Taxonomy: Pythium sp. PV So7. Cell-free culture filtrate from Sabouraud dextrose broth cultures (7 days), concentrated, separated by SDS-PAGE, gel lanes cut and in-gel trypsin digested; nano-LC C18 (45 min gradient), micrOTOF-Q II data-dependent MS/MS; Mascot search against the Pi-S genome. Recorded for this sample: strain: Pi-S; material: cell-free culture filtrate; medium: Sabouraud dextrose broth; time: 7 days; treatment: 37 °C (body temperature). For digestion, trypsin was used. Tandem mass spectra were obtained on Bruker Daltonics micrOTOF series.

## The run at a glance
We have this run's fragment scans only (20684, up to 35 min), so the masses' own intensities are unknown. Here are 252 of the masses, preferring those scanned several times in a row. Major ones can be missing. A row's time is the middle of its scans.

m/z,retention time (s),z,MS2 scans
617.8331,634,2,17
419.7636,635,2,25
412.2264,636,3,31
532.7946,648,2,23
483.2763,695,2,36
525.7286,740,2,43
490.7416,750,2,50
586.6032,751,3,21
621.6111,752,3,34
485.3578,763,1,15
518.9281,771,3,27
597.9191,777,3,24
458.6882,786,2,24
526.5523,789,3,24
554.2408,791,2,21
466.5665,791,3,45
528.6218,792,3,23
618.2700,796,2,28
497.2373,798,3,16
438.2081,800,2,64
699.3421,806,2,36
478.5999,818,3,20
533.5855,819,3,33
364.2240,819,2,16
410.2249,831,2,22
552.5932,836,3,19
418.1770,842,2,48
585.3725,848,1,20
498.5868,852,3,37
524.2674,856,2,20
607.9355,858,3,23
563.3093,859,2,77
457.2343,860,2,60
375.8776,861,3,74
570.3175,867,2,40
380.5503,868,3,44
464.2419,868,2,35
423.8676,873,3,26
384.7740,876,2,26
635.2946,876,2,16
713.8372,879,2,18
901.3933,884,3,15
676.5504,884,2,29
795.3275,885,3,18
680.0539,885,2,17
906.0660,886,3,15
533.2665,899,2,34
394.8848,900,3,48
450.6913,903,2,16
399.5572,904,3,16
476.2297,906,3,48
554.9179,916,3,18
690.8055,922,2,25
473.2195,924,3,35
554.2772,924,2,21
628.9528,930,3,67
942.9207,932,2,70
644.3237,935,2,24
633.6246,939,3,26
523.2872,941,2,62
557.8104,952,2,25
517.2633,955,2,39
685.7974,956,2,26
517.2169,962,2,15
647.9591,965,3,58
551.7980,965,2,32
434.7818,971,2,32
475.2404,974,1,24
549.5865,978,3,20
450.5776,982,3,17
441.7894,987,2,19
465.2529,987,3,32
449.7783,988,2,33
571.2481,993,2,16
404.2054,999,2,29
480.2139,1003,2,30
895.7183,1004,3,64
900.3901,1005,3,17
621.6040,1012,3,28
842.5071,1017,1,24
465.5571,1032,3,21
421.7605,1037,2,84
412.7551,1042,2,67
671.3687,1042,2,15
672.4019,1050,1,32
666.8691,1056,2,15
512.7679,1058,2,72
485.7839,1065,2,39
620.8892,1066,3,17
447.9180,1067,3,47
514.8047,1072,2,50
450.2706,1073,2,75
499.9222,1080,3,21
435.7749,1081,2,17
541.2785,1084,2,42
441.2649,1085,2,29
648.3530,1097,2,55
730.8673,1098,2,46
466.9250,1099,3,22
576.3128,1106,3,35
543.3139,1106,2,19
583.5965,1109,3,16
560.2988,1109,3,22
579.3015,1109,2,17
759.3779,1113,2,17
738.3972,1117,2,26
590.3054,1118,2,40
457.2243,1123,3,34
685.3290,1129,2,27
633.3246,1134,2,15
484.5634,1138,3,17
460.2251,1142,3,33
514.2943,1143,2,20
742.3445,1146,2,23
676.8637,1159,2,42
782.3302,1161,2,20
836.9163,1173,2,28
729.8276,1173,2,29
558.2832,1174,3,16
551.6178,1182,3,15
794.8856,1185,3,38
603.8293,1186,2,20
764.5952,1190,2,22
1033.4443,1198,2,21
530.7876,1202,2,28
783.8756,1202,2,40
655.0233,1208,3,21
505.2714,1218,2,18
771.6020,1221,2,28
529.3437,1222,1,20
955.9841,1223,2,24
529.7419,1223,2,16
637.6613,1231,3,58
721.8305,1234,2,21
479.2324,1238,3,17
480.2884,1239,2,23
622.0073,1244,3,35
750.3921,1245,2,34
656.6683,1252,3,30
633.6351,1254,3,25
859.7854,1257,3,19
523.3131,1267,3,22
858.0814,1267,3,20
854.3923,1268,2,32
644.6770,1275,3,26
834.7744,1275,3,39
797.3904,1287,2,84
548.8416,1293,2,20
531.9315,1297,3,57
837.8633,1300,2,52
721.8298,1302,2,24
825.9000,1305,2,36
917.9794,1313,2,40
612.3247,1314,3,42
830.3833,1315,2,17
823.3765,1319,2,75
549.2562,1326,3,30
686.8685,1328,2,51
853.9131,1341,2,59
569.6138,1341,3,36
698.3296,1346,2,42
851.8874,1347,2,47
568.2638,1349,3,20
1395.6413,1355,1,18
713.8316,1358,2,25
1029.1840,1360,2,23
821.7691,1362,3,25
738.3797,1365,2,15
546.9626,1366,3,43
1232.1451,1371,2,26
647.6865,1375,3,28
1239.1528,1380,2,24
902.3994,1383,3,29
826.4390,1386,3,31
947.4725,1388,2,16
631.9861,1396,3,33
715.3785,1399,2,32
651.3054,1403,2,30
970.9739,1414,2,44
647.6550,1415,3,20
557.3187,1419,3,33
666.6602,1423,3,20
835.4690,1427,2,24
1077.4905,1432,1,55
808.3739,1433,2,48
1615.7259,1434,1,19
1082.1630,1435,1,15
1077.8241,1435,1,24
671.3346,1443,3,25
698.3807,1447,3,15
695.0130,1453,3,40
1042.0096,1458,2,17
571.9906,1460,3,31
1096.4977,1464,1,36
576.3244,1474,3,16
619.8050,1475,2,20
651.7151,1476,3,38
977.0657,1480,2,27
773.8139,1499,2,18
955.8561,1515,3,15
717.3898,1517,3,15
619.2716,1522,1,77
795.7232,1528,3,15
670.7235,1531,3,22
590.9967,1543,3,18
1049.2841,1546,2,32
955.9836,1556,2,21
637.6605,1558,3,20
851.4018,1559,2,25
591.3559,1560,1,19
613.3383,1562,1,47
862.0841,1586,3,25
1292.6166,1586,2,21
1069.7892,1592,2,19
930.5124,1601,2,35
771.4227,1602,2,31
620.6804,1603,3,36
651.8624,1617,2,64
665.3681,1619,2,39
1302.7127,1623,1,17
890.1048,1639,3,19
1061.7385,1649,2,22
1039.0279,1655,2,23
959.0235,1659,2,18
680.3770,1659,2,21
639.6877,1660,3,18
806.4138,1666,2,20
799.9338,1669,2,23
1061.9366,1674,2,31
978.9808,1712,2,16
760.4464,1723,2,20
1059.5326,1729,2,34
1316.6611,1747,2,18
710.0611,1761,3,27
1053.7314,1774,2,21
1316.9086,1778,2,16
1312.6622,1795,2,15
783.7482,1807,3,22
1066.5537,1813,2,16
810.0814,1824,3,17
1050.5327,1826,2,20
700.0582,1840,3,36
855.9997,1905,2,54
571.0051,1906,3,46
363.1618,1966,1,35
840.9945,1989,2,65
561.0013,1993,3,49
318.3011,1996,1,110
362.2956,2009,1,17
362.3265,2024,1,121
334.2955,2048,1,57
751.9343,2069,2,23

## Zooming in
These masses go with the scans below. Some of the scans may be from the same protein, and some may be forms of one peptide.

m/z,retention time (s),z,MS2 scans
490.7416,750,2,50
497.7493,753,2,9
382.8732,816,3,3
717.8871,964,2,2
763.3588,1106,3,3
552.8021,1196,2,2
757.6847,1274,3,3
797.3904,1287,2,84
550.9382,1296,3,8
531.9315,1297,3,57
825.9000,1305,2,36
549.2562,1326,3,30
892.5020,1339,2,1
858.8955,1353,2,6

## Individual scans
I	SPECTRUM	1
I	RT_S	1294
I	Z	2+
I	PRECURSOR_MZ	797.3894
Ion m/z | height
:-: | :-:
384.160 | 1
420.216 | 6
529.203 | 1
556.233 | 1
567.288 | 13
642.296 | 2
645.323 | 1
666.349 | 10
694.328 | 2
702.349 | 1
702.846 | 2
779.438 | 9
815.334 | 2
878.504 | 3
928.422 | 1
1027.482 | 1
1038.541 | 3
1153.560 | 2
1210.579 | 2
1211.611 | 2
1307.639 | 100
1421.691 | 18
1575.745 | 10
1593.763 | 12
Proposed peptide: ATNPGDC(cam)VLVFGDTK, probability 0.98
Peaks accounted for: {"y4": 420.216, "b6": 556.233, "y5": 567.288, "int(PGDC(cam)VL)": 642.296, "y12-H2O²⁺": 645.323, "y6": 666.349, "y13-H2O²⁺": 702.349, "y13-H2O²⁺ iso1": 702.846, "y7": 779.438, "b8": 815.334, "y8": 878.504, "b9": 928.422, "b10": 1027.482, "y9": 1038.541, "y10": 1153.560, "y11": 1210.579, "y12": 1307.639, "y13": 1421.691, "p": 1593.763}

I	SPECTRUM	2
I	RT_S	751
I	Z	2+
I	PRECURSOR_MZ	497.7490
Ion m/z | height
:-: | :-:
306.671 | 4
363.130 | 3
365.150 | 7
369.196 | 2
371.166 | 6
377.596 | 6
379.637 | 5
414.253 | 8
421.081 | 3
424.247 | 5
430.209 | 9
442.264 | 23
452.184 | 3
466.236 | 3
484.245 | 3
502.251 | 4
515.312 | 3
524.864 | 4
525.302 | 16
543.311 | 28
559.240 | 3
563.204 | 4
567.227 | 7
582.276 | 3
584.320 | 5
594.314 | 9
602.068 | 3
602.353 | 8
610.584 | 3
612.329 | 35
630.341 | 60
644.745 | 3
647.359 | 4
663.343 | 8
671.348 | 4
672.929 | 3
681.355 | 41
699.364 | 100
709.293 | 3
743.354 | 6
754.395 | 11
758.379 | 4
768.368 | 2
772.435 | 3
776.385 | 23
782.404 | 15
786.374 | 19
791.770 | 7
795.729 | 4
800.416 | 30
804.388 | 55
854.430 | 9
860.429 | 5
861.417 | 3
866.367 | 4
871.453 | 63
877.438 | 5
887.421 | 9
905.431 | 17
Proposed peptide: KIAETSC(pam)TA, probability 0.65; KLAETSC(pam)TA, probability 0.20
Peaks accounted for (best match): {"b6-H2O²⁺": 306.671, "int(TSC(pam))": 363.130, "y3": 365.150, "b4-H2O": 424.247, "b4": 442.264, "y4": 452.184, "a5": 515.312, "b5-H2O": 525.302, "b5": 543.311, "b6-H2O": 612.329, "b6": 630.341, "b7-H2O": 786.374, "b7": 804.388, "a8": 877.438, "b8-H2O": 887.421, "b8": 905.431}

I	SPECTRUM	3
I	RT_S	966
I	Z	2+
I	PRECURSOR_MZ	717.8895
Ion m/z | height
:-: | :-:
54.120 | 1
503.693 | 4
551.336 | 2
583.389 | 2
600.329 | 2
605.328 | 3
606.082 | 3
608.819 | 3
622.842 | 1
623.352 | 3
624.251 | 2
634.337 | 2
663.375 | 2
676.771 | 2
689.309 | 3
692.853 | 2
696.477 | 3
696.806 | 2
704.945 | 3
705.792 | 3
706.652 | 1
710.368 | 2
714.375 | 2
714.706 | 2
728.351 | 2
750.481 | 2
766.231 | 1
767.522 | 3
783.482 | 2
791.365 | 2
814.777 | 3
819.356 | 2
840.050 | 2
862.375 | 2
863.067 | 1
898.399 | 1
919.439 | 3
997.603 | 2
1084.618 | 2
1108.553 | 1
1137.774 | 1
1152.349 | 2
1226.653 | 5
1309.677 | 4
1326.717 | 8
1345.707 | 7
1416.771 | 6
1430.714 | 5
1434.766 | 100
Proposed peptide: INVKKIAETSC(cam)TA, probability 0.45; LNVKKLAETSC(cam)TA, probability 0.45
Peaks accounted for (best match): {"b5": 583.389, "b11²⁺": 622.842, "b6": 696.477, "b7-NH3": 750.481, "b7": 767.522, "b9": 997.603, "b10": 1084.618, "y10": 1108.553, "b11-H2O": 1226.653, "b12": 1345.707, "p": 1434.766}

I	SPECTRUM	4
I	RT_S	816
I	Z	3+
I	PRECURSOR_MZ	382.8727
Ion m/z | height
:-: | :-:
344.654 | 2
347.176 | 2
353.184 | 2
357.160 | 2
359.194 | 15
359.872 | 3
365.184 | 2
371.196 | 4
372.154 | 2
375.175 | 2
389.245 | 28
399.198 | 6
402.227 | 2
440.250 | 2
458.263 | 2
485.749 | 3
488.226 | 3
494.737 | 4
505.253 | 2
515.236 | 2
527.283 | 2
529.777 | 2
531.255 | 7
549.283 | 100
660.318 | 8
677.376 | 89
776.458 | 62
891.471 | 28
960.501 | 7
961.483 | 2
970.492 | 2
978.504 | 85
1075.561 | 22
Proposed peptide: APSDVKC(cam)TLR, probability 0.99
Peaks accounted for: {"y3": 389.245, "int(PSDVK)": 527.283, "y4": 549.283, "y5": 677.376, "y7": 891.471, "y8-H2O": 960.501, "y8-NH3": 961.483, "y8": 978.504, "y9": 1075.561}

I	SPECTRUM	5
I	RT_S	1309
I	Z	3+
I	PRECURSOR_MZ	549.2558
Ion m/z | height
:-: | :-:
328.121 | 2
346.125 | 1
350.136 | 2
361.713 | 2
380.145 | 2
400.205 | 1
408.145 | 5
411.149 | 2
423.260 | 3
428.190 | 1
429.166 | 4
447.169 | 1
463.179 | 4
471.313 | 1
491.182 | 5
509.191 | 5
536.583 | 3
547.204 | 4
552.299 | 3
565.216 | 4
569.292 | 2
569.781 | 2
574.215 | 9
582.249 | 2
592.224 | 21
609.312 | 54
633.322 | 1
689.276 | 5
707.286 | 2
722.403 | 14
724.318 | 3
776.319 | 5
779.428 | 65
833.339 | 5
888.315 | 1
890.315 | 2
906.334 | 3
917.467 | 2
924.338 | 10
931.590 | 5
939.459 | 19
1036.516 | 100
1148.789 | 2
Proposed peptide: YDETTPC(cam)GLGEYLK, probability 0.99
Peaks accounted for: {"int(DET)": 346.125, "int(GEY)": 350.136, "y6²⁺": 361.713, "a3": 380.145, "b3": 408.145, "y3": 423.260, "int(DETT)": 447.169, "b4-H2O": 491.182, "b4": 509.191, "y4": 552.299, "y10²⁺": 569.292, "b5-H2O": 592.224, "b6-H2O": 689.276, "b6": 707.286, "y6": 722.403, "y7": 779.428, "b8-H2O": 906.334, "b8": 924.338, "y8": 939.459, "y9": 1036.516}

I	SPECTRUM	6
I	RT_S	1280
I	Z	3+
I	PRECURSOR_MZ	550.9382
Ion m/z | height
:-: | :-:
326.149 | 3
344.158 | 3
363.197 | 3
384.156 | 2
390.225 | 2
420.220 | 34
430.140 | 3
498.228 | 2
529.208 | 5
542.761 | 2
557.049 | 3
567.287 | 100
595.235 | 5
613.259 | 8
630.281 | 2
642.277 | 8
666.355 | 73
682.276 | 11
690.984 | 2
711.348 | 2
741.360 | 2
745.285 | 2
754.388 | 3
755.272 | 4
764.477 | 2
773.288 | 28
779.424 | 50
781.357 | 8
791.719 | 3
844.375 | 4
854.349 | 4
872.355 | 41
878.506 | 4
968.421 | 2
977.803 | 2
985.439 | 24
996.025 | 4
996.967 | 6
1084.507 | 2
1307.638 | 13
Proposed peptide: (cam)-ATNPGDC(cam)VLVFGSTR, probability 0.70; something unlisted, probability 0.30
Peaks accounted for: {"b3-H2O": 326.149, "b3": 344.158, "y3": 363.197, "y7²⁺": 390.225, "y4": 420.220, "int(PGDC(cam))": 430.140, "b5": 498.228, "int(PGDC(cam)V)": 529.208, "y5": 567.287, "b6": 613.259, "y6": 666.355, "y13²⁺": 711.348, "b7-H2O": 755.272, "b7": 773.288, "b8-H2O": 854.349, "b8": 872.355, "y8": 878.506, "b9-NH3": 968.421, "b9": 985.439, "b10": 1084.507, "y12": 1307.638}

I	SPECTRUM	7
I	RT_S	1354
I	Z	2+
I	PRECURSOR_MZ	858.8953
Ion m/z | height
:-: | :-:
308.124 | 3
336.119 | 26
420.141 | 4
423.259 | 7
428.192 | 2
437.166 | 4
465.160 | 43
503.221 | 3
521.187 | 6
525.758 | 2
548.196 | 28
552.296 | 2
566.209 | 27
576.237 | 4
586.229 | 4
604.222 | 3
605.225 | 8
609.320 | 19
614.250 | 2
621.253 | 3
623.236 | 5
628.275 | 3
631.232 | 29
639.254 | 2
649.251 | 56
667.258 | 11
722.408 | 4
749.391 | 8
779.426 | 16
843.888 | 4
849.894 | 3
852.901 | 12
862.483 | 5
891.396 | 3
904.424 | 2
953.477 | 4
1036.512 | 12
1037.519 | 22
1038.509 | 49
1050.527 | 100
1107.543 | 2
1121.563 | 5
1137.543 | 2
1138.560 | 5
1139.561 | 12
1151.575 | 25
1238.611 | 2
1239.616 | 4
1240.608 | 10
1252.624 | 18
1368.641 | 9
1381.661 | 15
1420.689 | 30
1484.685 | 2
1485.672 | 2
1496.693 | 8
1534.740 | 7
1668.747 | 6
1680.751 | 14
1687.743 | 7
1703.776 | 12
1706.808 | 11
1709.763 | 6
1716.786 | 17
Relative to scan 5, this peptide measures about 71.03 Da heavier. Shared peaks include that scan's y3, y4, y6, y7 and y9.
Proposed peptide: AYDETTPC(cam)GLGEYLK, probability 0.90
Peaks accounted for: {"y3": 423.259, "y4": 552.296, "y5": 609.320, "y6": 722.408, "y7": 779.426, "p-H2O²⁺": 849.894, "y9": 1036.512, "y10": 1137.543, "y11": 1238.611}

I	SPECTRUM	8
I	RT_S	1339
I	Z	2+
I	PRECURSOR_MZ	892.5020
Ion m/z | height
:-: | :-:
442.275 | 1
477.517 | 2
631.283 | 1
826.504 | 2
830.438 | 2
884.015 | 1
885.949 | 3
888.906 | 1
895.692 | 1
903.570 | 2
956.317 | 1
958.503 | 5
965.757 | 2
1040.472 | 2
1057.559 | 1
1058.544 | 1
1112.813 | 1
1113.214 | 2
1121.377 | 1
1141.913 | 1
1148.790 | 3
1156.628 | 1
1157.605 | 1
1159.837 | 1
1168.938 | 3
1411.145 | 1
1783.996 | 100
Proposed peptide: GKSILEVVQSATEAPVR, probability 0.90
Peaks accounted for: {"y4": 442.275, "b8": 826.504, "y8": 830.438, "y9": 958.503, "y10": 1057.559, "y11": 1156.628, "p": 1783.996}

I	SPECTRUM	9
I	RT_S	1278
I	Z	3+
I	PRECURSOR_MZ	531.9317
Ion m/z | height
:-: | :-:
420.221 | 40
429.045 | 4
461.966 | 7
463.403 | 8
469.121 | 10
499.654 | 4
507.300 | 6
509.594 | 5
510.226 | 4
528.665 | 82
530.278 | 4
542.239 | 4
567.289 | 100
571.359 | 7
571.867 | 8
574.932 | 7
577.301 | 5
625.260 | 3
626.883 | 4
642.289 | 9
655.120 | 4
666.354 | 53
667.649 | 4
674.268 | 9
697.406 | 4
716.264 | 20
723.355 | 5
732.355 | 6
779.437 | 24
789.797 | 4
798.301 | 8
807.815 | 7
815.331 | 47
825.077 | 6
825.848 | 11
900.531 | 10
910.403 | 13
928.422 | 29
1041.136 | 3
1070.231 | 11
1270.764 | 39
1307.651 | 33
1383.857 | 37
Proposed peptide: ATNPGDC(cam)VLVFGSTR, probability 0.90
Peaks accounted for: {"y4": 420.221, "y5": 567.289, "int(PGDC(cam)VL)": 642.289, "y6": 666.354, "b7": 716.264, "y7": 779.437, "b8-NH3": 798.301, "b8": 815.331, "b9-H2O": 910.403, "b9": 928.422, "y12": 1307.651}

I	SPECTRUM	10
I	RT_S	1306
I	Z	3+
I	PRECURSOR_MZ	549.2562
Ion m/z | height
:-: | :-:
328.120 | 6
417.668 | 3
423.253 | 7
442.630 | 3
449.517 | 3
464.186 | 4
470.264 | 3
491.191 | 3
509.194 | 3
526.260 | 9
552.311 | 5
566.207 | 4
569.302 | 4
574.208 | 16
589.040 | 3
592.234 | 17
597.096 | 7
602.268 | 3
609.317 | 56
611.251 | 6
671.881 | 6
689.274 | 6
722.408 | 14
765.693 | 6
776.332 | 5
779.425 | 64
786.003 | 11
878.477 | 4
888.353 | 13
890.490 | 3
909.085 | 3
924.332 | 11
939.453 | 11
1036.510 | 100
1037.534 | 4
Same precursor as scan 5 and at about the same time. The peaks in common include that scan's b4, b8, y3, y4, y6, y7, y8 and y9.
Proposed peptide: YDETTPC(cam)GLGEYLK, probability 0.99
Peaks accounted for: {"y3": 423.253, "b4": 509.194, "y4": 552.311, "b5-H2O": 592.234, "y5": 609.317, "b6-H2O": 689.274, "y6": 722.408, "y7": 779.425, "b8": 924.332, "y8": 939.453, "y9": 1036.510}

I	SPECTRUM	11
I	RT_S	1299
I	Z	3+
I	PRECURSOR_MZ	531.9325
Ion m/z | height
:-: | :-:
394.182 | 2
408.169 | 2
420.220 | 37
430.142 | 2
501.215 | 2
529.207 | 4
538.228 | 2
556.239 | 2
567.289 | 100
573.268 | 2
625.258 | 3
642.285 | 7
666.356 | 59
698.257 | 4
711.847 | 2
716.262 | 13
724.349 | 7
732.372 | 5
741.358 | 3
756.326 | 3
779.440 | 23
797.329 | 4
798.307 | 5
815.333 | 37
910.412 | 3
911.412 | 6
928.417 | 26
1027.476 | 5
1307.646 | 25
Same precursor as scan 9 and at about the same time. The peaks in common include scan 9's b7, b8, b9, y4, y5, y6, y7 and y12.
Proposed peptide: ATNPGDC(cam)VLVFGSTR, probability 0.99
Peaks accounted for: {"y4": 420.220, "int(PGDC(cam))": 430.142, "int(PGDC(cam)V)": 529.207, "b6-H2O": 538.228, "b6": 556.239, "y5": 567.289, "y6": 666.356, "b7-H2O": 698.257, "b7": 716.262, "y7": 779.440, "b8-H2O": 797.329, "b8-NH3": 798.307, "b8": 815.333, "b9-H2O": 910.412, "b9": 928.417, "b10": 1027.476, "y12": 1307.646}

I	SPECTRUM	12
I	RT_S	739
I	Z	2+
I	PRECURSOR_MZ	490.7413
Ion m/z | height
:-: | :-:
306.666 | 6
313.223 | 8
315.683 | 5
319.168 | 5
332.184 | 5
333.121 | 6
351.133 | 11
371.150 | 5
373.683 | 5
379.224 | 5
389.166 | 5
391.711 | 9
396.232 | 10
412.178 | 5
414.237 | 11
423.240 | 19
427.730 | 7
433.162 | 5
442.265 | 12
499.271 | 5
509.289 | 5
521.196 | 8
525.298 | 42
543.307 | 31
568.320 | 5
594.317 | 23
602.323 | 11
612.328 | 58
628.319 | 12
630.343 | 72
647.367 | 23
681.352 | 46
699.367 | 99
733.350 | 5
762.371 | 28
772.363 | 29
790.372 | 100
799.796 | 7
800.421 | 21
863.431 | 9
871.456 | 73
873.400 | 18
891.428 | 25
Proposed peptide: KIAETSC(cam)TA, probability 0.50; KLAETSC(cam)TA, probability 0.50
Peaks accounted for (best match): {"b3": 313.223, "y3-H2O": 333.121, "y3": 351.133, "int(AETS)": 389.166, "b4": 442.265, "y5-H2O": 521.196, "b5-H2O": 525.298, "b5": 543.307, "b6-H2O": 612.328, "b6": 630.343, "b7-H2O": 772.363, "b7": 790.372, "a8": 863.431, "b8": 891.428}

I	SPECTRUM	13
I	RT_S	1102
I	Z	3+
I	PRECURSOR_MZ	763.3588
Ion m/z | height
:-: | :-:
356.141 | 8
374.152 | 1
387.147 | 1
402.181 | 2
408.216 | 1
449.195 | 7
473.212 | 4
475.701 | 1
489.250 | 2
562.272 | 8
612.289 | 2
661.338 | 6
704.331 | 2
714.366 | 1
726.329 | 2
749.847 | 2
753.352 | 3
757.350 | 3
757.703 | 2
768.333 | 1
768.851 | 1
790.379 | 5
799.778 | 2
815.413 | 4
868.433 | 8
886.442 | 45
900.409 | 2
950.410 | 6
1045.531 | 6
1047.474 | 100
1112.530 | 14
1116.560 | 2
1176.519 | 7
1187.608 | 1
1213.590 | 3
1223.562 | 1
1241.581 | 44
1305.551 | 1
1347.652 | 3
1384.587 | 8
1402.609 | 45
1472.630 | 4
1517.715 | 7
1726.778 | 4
Proposed peptide: C(cam)SLKPGATAPEEPC(cam)EVIC(cam)NR, probability 0.99
Peaks accounted for: {"y3": 449.195, "b4": 489.250, "y4": 562.272, "b12-H2O²⁺": 612.289, "y5": 661.338, "b7": 714.366, "b14²⁺": 749.847, "p-H2O³⁺": 757.350, "y6": 790.379, "b8": 815.413, "b9-H2O": 868.433, "b9": 886.442, "y16²⁺": 900.409, "y7": 950.410, "y8": 1047.474, "b11": 1112.530, "y9": 1176.519, "a12": 1213.590, "b12-H2O": 1223.562, "b12": 1241.581, "y10": 1305.551, "y11-H2O": 1384.587, "y11": 1402.609, "b16": 1726.778}

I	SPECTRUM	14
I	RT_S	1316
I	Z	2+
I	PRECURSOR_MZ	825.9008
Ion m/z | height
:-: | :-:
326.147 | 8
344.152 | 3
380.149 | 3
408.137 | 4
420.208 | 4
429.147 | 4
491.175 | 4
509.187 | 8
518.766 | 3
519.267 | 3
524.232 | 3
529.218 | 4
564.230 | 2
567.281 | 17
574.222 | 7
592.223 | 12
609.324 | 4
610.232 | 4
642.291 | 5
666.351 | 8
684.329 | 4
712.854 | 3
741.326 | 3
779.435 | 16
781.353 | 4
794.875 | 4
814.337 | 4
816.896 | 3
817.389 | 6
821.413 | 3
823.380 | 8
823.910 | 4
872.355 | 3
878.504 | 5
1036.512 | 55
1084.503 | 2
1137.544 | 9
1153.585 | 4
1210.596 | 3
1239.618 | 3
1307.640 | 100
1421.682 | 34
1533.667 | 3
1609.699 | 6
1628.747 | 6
Compared with scan 1, this peptide measures about 57.02 Da heavier. The peaks in common include that scan's y4, y5, y6, y7, y8, y11, y12 and y13. Moved by the same mass: that scan's b8 to 872.355.
Proposed peptide: (cam)-ATNPGDC(cam)VLVFGDTK, probability 0.70; something unlisted, probability 0.30
Peaks accounted for: {"b3-H2O": 326.147, "y4": 420.208, "y5": 567.281, "y6": 666.351, "y7": 779.435, "p-H2O²⁺": 816.896, "p-NH3²⁺": 817.389, "b8": 872.355, "y8": 878.504, "y11": 1210.596, "y12": 1307.640, "y13": 1421.682}

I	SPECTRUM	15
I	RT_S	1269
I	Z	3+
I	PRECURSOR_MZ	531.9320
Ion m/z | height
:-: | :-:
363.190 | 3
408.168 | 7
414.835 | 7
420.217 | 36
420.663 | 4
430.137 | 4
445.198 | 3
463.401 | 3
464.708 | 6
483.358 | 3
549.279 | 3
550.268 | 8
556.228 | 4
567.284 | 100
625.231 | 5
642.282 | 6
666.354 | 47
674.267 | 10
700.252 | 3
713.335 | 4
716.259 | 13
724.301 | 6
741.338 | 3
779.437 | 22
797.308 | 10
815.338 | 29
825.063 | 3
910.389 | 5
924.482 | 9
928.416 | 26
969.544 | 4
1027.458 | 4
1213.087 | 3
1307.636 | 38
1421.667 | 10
The same precursor as scan 9 and at about the same time. The peaks in common include scan 9's b7, b8, b9, y4, y5, y6, y7 and y12.
Proposed peptide: ATNPGDC(cam)VLVFGSTR, probability 0.60; ATNPGDC(cam)VLVFGDTK, probability 0.30
Peaks accounted for (best match): {"y3": 363.190, "y4": 420.217, "int(PGDC(cam))": 430.137, "y5-H2O": 549.279, "y5-NH3": 550.268, "b6": 556.228, "y5": 567.284, "y6": 666.354, "b7": 716.259, "y7": 779.437, "b8-H2O": 797.308, "b8": 815.338, "b9-H2O": 910.389, "b9": 928.416, "y12": 1307.636, "y13": 1421.667}

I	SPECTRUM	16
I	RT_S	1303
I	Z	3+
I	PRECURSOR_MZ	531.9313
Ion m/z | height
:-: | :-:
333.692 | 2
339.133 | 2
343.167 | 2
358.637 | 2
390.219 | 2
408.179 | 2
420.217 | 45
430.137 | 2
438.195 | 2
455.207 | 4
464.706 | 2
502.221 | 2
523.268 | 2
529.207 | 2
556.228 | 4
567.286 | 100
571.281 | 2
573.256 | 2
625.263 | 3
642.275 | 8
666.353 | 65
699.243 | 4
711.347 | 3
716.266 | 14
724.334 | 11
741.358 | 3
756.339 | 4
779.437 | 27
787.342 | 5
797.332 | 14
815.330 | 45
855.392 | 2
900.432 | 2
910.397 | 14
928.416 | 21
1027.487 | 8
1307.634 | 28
Same precursor as scan 9 and at about the same time. The peaks in common include scan 9's b7, b8, b9, y4, y5, y6, y7 and y12.
Proposed peptide: ATNPGDC(cam)VLVFGSTR, probability 0.80; ATNPGDC(cam)VLVFGDTK, probability 0.05
Peaks accounted for (best match): {"y7²⁺": 390.219, "y4": 420.217, "int(PGDC(cam))": 430.137, "int(PGDC(cam)V)": 529.207, "b6": 556.228, "y5": 567.286, "y6": 666.353, "b7-NH3": 699.243, "y13²⁺": 711.347, "b7": 716.266, "y7": 779.437, "b8-H2O": 797.332, "b8": 815.330, "b9-H2O": 910.397, "b9": 928.416, "b10": 1027.487, "y12": 1307.634}

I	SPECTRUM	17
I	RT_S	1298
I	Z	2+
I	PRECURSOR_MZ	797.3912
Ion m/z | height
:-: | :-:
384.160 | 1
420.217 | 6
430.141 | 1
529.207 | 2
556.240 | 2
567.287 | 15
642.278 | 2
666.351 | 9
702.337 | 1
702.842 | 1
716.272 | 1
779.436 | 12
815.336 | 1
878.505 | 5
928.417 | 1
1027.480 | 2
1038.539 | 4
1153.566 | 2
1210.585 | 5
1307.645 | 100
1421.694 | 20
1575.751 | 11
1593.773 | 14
Same precursor as scan 1 and at about the same time. Shared peaks include that scan's y6, y7, y8, y9, y10, y11, y12 and y13.
Proposed peptide: ATNPGDC(cam)VLVFGDTK, probability 0.98
Peaks accounted for: {"y4": 420.217, "int(PGDC(cam))": 430.141, "b6": 556.240, "y5": 567.287, "y6": 666.351, "y13-H2O²⁺": 702.337, "y13-H2O²⁺ iso1": 702.842, "b7": 716.272, "y7": 779.436, "b8": 815.336, "y8": 878.505, "b9": 928.417, "y9": 1038.539, "y10": 1153.566, "y11": 1210.585, "y12": 1307.645, "y13": 1421.694, "p": 1593.773}

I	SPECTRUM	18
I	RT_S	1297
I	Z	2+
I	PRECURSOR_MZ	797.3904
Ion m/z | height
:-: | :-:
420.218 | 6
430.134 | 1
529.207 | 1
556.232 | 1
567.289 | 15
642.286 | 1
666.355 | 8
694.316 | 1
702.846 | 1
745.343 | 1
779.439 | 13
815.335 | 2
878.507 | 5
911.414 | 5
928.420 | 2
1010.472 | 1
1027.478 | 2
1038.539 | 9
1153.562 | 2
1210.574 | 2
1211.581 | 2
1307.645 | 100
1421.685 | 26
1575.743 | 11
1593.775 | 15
The same neutral mass as scan 9, at another charge and at about the same time. Recurring here: that scan's b8, b9, y4, y5, y6, y7 and y12.
Proposed peptide: ATNPGDC(cam)VLVFGSTR, probability 0.99
Peaks accounted for: {"y4": 420.218, "int(PGDC(cam)V)": 529.207, "b6": 556.232, "y5": 567.289, "int(PGDC(cam)VL)": 642.286, "y6": 666.355, "y7": 779.439, "b8": 815.335, "y8": 878.507, "b9": 928.420, "b10-NH3": 1010.472, "b10": 1027.478, "y9": 1038.539, "y10": 1153.562, "y11": 1210.574, "y11 iso1": 1211.581, "y12": 1307.645, "y13": 1421.685, "p": 1593.775}

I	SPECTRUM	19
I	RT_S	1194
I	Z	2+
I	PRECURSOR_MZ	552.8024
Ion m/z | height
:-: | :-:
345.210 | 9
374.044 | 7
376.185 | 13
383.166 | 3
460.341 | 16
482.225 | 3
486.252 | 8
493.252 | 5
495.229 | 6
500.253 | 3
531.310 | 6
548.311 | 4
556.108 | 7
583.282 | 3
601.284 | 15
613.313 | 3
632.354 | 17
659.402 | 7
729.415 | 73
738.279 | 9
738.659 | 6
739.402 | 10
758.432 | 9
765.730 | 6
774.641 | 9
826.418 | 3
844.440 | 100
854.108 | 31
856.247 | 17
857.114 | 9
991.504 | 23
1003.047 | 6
Proposed peptide: LFDPTSVTPK, probability 0.99
Peaks accounted for: {"y3": 345.210, "b3": 376.185, "int(PTSVT)": 486.252, "y5": 531.310, "y6": 632.354, "y7": 729.415, "y8-H2O": 826.418, "y8": 844.440, "y9": 991.504}

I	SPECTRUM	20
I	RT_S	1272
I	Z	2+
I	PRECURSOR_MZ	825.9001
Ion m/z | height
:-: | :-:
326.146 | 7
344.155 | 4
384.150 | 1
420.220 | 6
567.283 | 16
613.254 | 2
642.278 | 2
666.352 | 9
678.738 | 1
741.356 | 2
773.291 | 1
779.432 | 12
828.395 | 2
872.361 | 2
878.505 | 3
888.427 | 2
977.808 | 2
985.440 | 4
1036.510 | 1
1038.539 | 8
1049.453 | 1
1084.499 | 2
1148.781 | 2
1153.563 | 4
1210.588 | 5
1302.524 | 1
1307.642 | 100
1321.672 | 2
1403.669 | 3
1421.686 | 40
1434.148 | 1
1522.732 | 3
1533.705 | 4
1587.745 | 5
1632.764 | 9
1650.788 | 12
Compared with scan 11, this peptide measures about 57.01 Da heavier. The peaks in common include scan 11's y4, y5, y6, y7 and y12. Shifted by that mass: scan 11's b6 to 613.254, b8 to 872.361, b9 to 985.440, b10 to 1084.499.
Proposed peptide: (cam)-ATNPGDC(cam)VLVFGSTR, probability 0.85; something unlisted, probability 0.15
Peaks accounted for: {"b3-H2O": 326.146, "b3": 344.155, "int(NPGD)": 384.150, "y4": 420.220, "y5": 567.283, "b6": 613.254, "y6": 666.352, "b7": 773.291, "y7": 779.432, "b8": 872.361, "y8": 878.505, "b9": 985.440, "y9": 1038.539, "b10": 1084.499, "y10": 1153.563, "y11": 1210.588, "y12": 1307.642, "y13-H2O": 1403.669, "y13": 1421.686, "y14": 1522.732, "p": 1650.788}

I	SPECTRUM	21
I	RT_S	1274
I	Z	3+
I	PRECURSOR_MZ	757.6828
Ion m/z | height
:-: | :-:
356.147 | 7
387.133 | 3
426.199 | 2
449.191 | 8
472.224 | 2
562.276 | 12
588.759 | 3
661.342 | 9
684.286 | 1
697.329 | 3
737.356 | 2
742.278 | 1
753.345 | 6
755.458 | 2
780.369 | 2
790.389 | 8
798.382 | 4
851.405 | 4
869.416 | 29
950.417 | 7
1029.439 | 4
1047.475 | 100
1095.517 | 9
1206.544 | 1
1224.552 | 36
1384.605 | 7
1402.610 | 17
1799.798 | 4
Against scan 13, the neutral mass is about 17.03 Da lighter. Shared peaks include that scan's y3, y4, y5, y6, y7, y8 and y11. Moved by the same mass: that scan's b4 to 472.224, b7 to 697.329, b8 to 798.382, b9 to 869.416, b11 to 1095.517.
Proposed peptide: C(pyrocam)SLKPGATAPEEPC(cam)EVIC(cam)NR, probability 0.70; something unlisted, probability 0.30
Peaks accounted for: {"int(PEE)": 356.147, "int(EPC(cam))": 387.133, "y3": 449.191, "b4": 472.224, "y4": 562.276, "y9²⁺": 588.759, "y5": 661.342, "b7": 697.329, "b8-H2O": 780.369, "y6": 790.389, "b8": 798.382, "b9-H2O": 851.405, "b9": 869.416, "y7": 950.417, "y8": 1047.475, "b11": 1095.517, "b12-H2O": 1206.544, "b12": 1224.552, "y11-H2O": 1384.605, "y11": 1402.610, "y16": 1799.798}

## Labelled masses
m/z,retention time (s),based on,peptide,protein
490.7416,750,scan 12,KIAETSC(cam)TA (I or L uncertain),Elicitin (A0AAD5LRH5)
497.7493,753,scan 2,KIAETSC(pam)TA (I or L uncertain),Elicitin (A0AAD5LRH5)
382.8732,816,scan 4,APSDVKC(cam)TLR,phosphoethanolamine N-methyltransferase (A0AAD5LRS7)
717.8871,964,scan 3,INVKKIAETSC(cam)TA (I or L uncertain),Elicitin (A0AAD5LRH5)
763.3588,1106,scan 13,C(cam)SLKPGATAPEEPC(cam)EVIC(cam)NR,phosphoethanolamine N-methyltransferase (A0AAD5LRS7)
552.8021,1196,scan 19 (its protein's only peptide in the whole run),LFDPTSVTPK,"homogentisate 1,2-dioxygenase (A0AAD5Q5Y4) (rests on one peptide)"
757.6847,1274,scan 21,C(pyrocam)SLKPGATAPEEPC(cam)EVIC(cam)NR (uncertain),"phosphoethanolamine N-methyltransferase (A0AAD5LRS7), if the peptide is right"
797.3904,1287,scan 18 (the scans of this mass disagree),ATNPGDC(cam)VLVFGSTR,a variant or close relative of Elicitin (A0AAD5LRH5)
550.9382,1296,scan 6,(cam)-ATNPGDC(cam)VLVFGSTR (uncertain),"a variant or close relative of Elicitin (A0AAD5LRH5), if the peptide is right"
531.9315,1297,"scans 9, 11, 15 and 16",ATNPGDC(cam)VLVFGSTR,a variant or close relative of Elicitin (A0AAD5LRH5)
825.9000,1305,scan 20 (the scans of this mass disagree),(cam)-ATNPGDC(cam)VLVFGSTR,a variant or close relative of Elicitin (A0AAD5LRH5)
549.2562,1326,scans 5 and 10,YDETTPC(cam)GLGEYLK,Elicitin (A0AAD5LRH5)
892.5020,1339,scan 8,GKSILEVVQSATEAPVR,Superoxide dismutase (A0AAD5QAV2)
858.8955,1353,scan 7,AYDETTPC(cam)GLGEYLK,Elicitin (A0AAD5LRH5)

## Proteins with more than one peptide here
- Scans 1, 2, 3, 5, 7, 9, 10, 11, 12, 17, 18 and 20: 6 peptides of Elicitin (P43SY_010667, A0AAD5LRH5, Pythium insidiosum) or of its close relatives. Scans 6, 14, 15 and 16 may belong here too.
- Scans 4 and 13: 2 peptides of phosphoethanolamine N-methyltransferase (P43SY_008052, A0AAD5LRS7, Pythium insidiosum). These scans cover residues 49-58 and 60-79 of its 887 residues. Scan 21 may belong here too.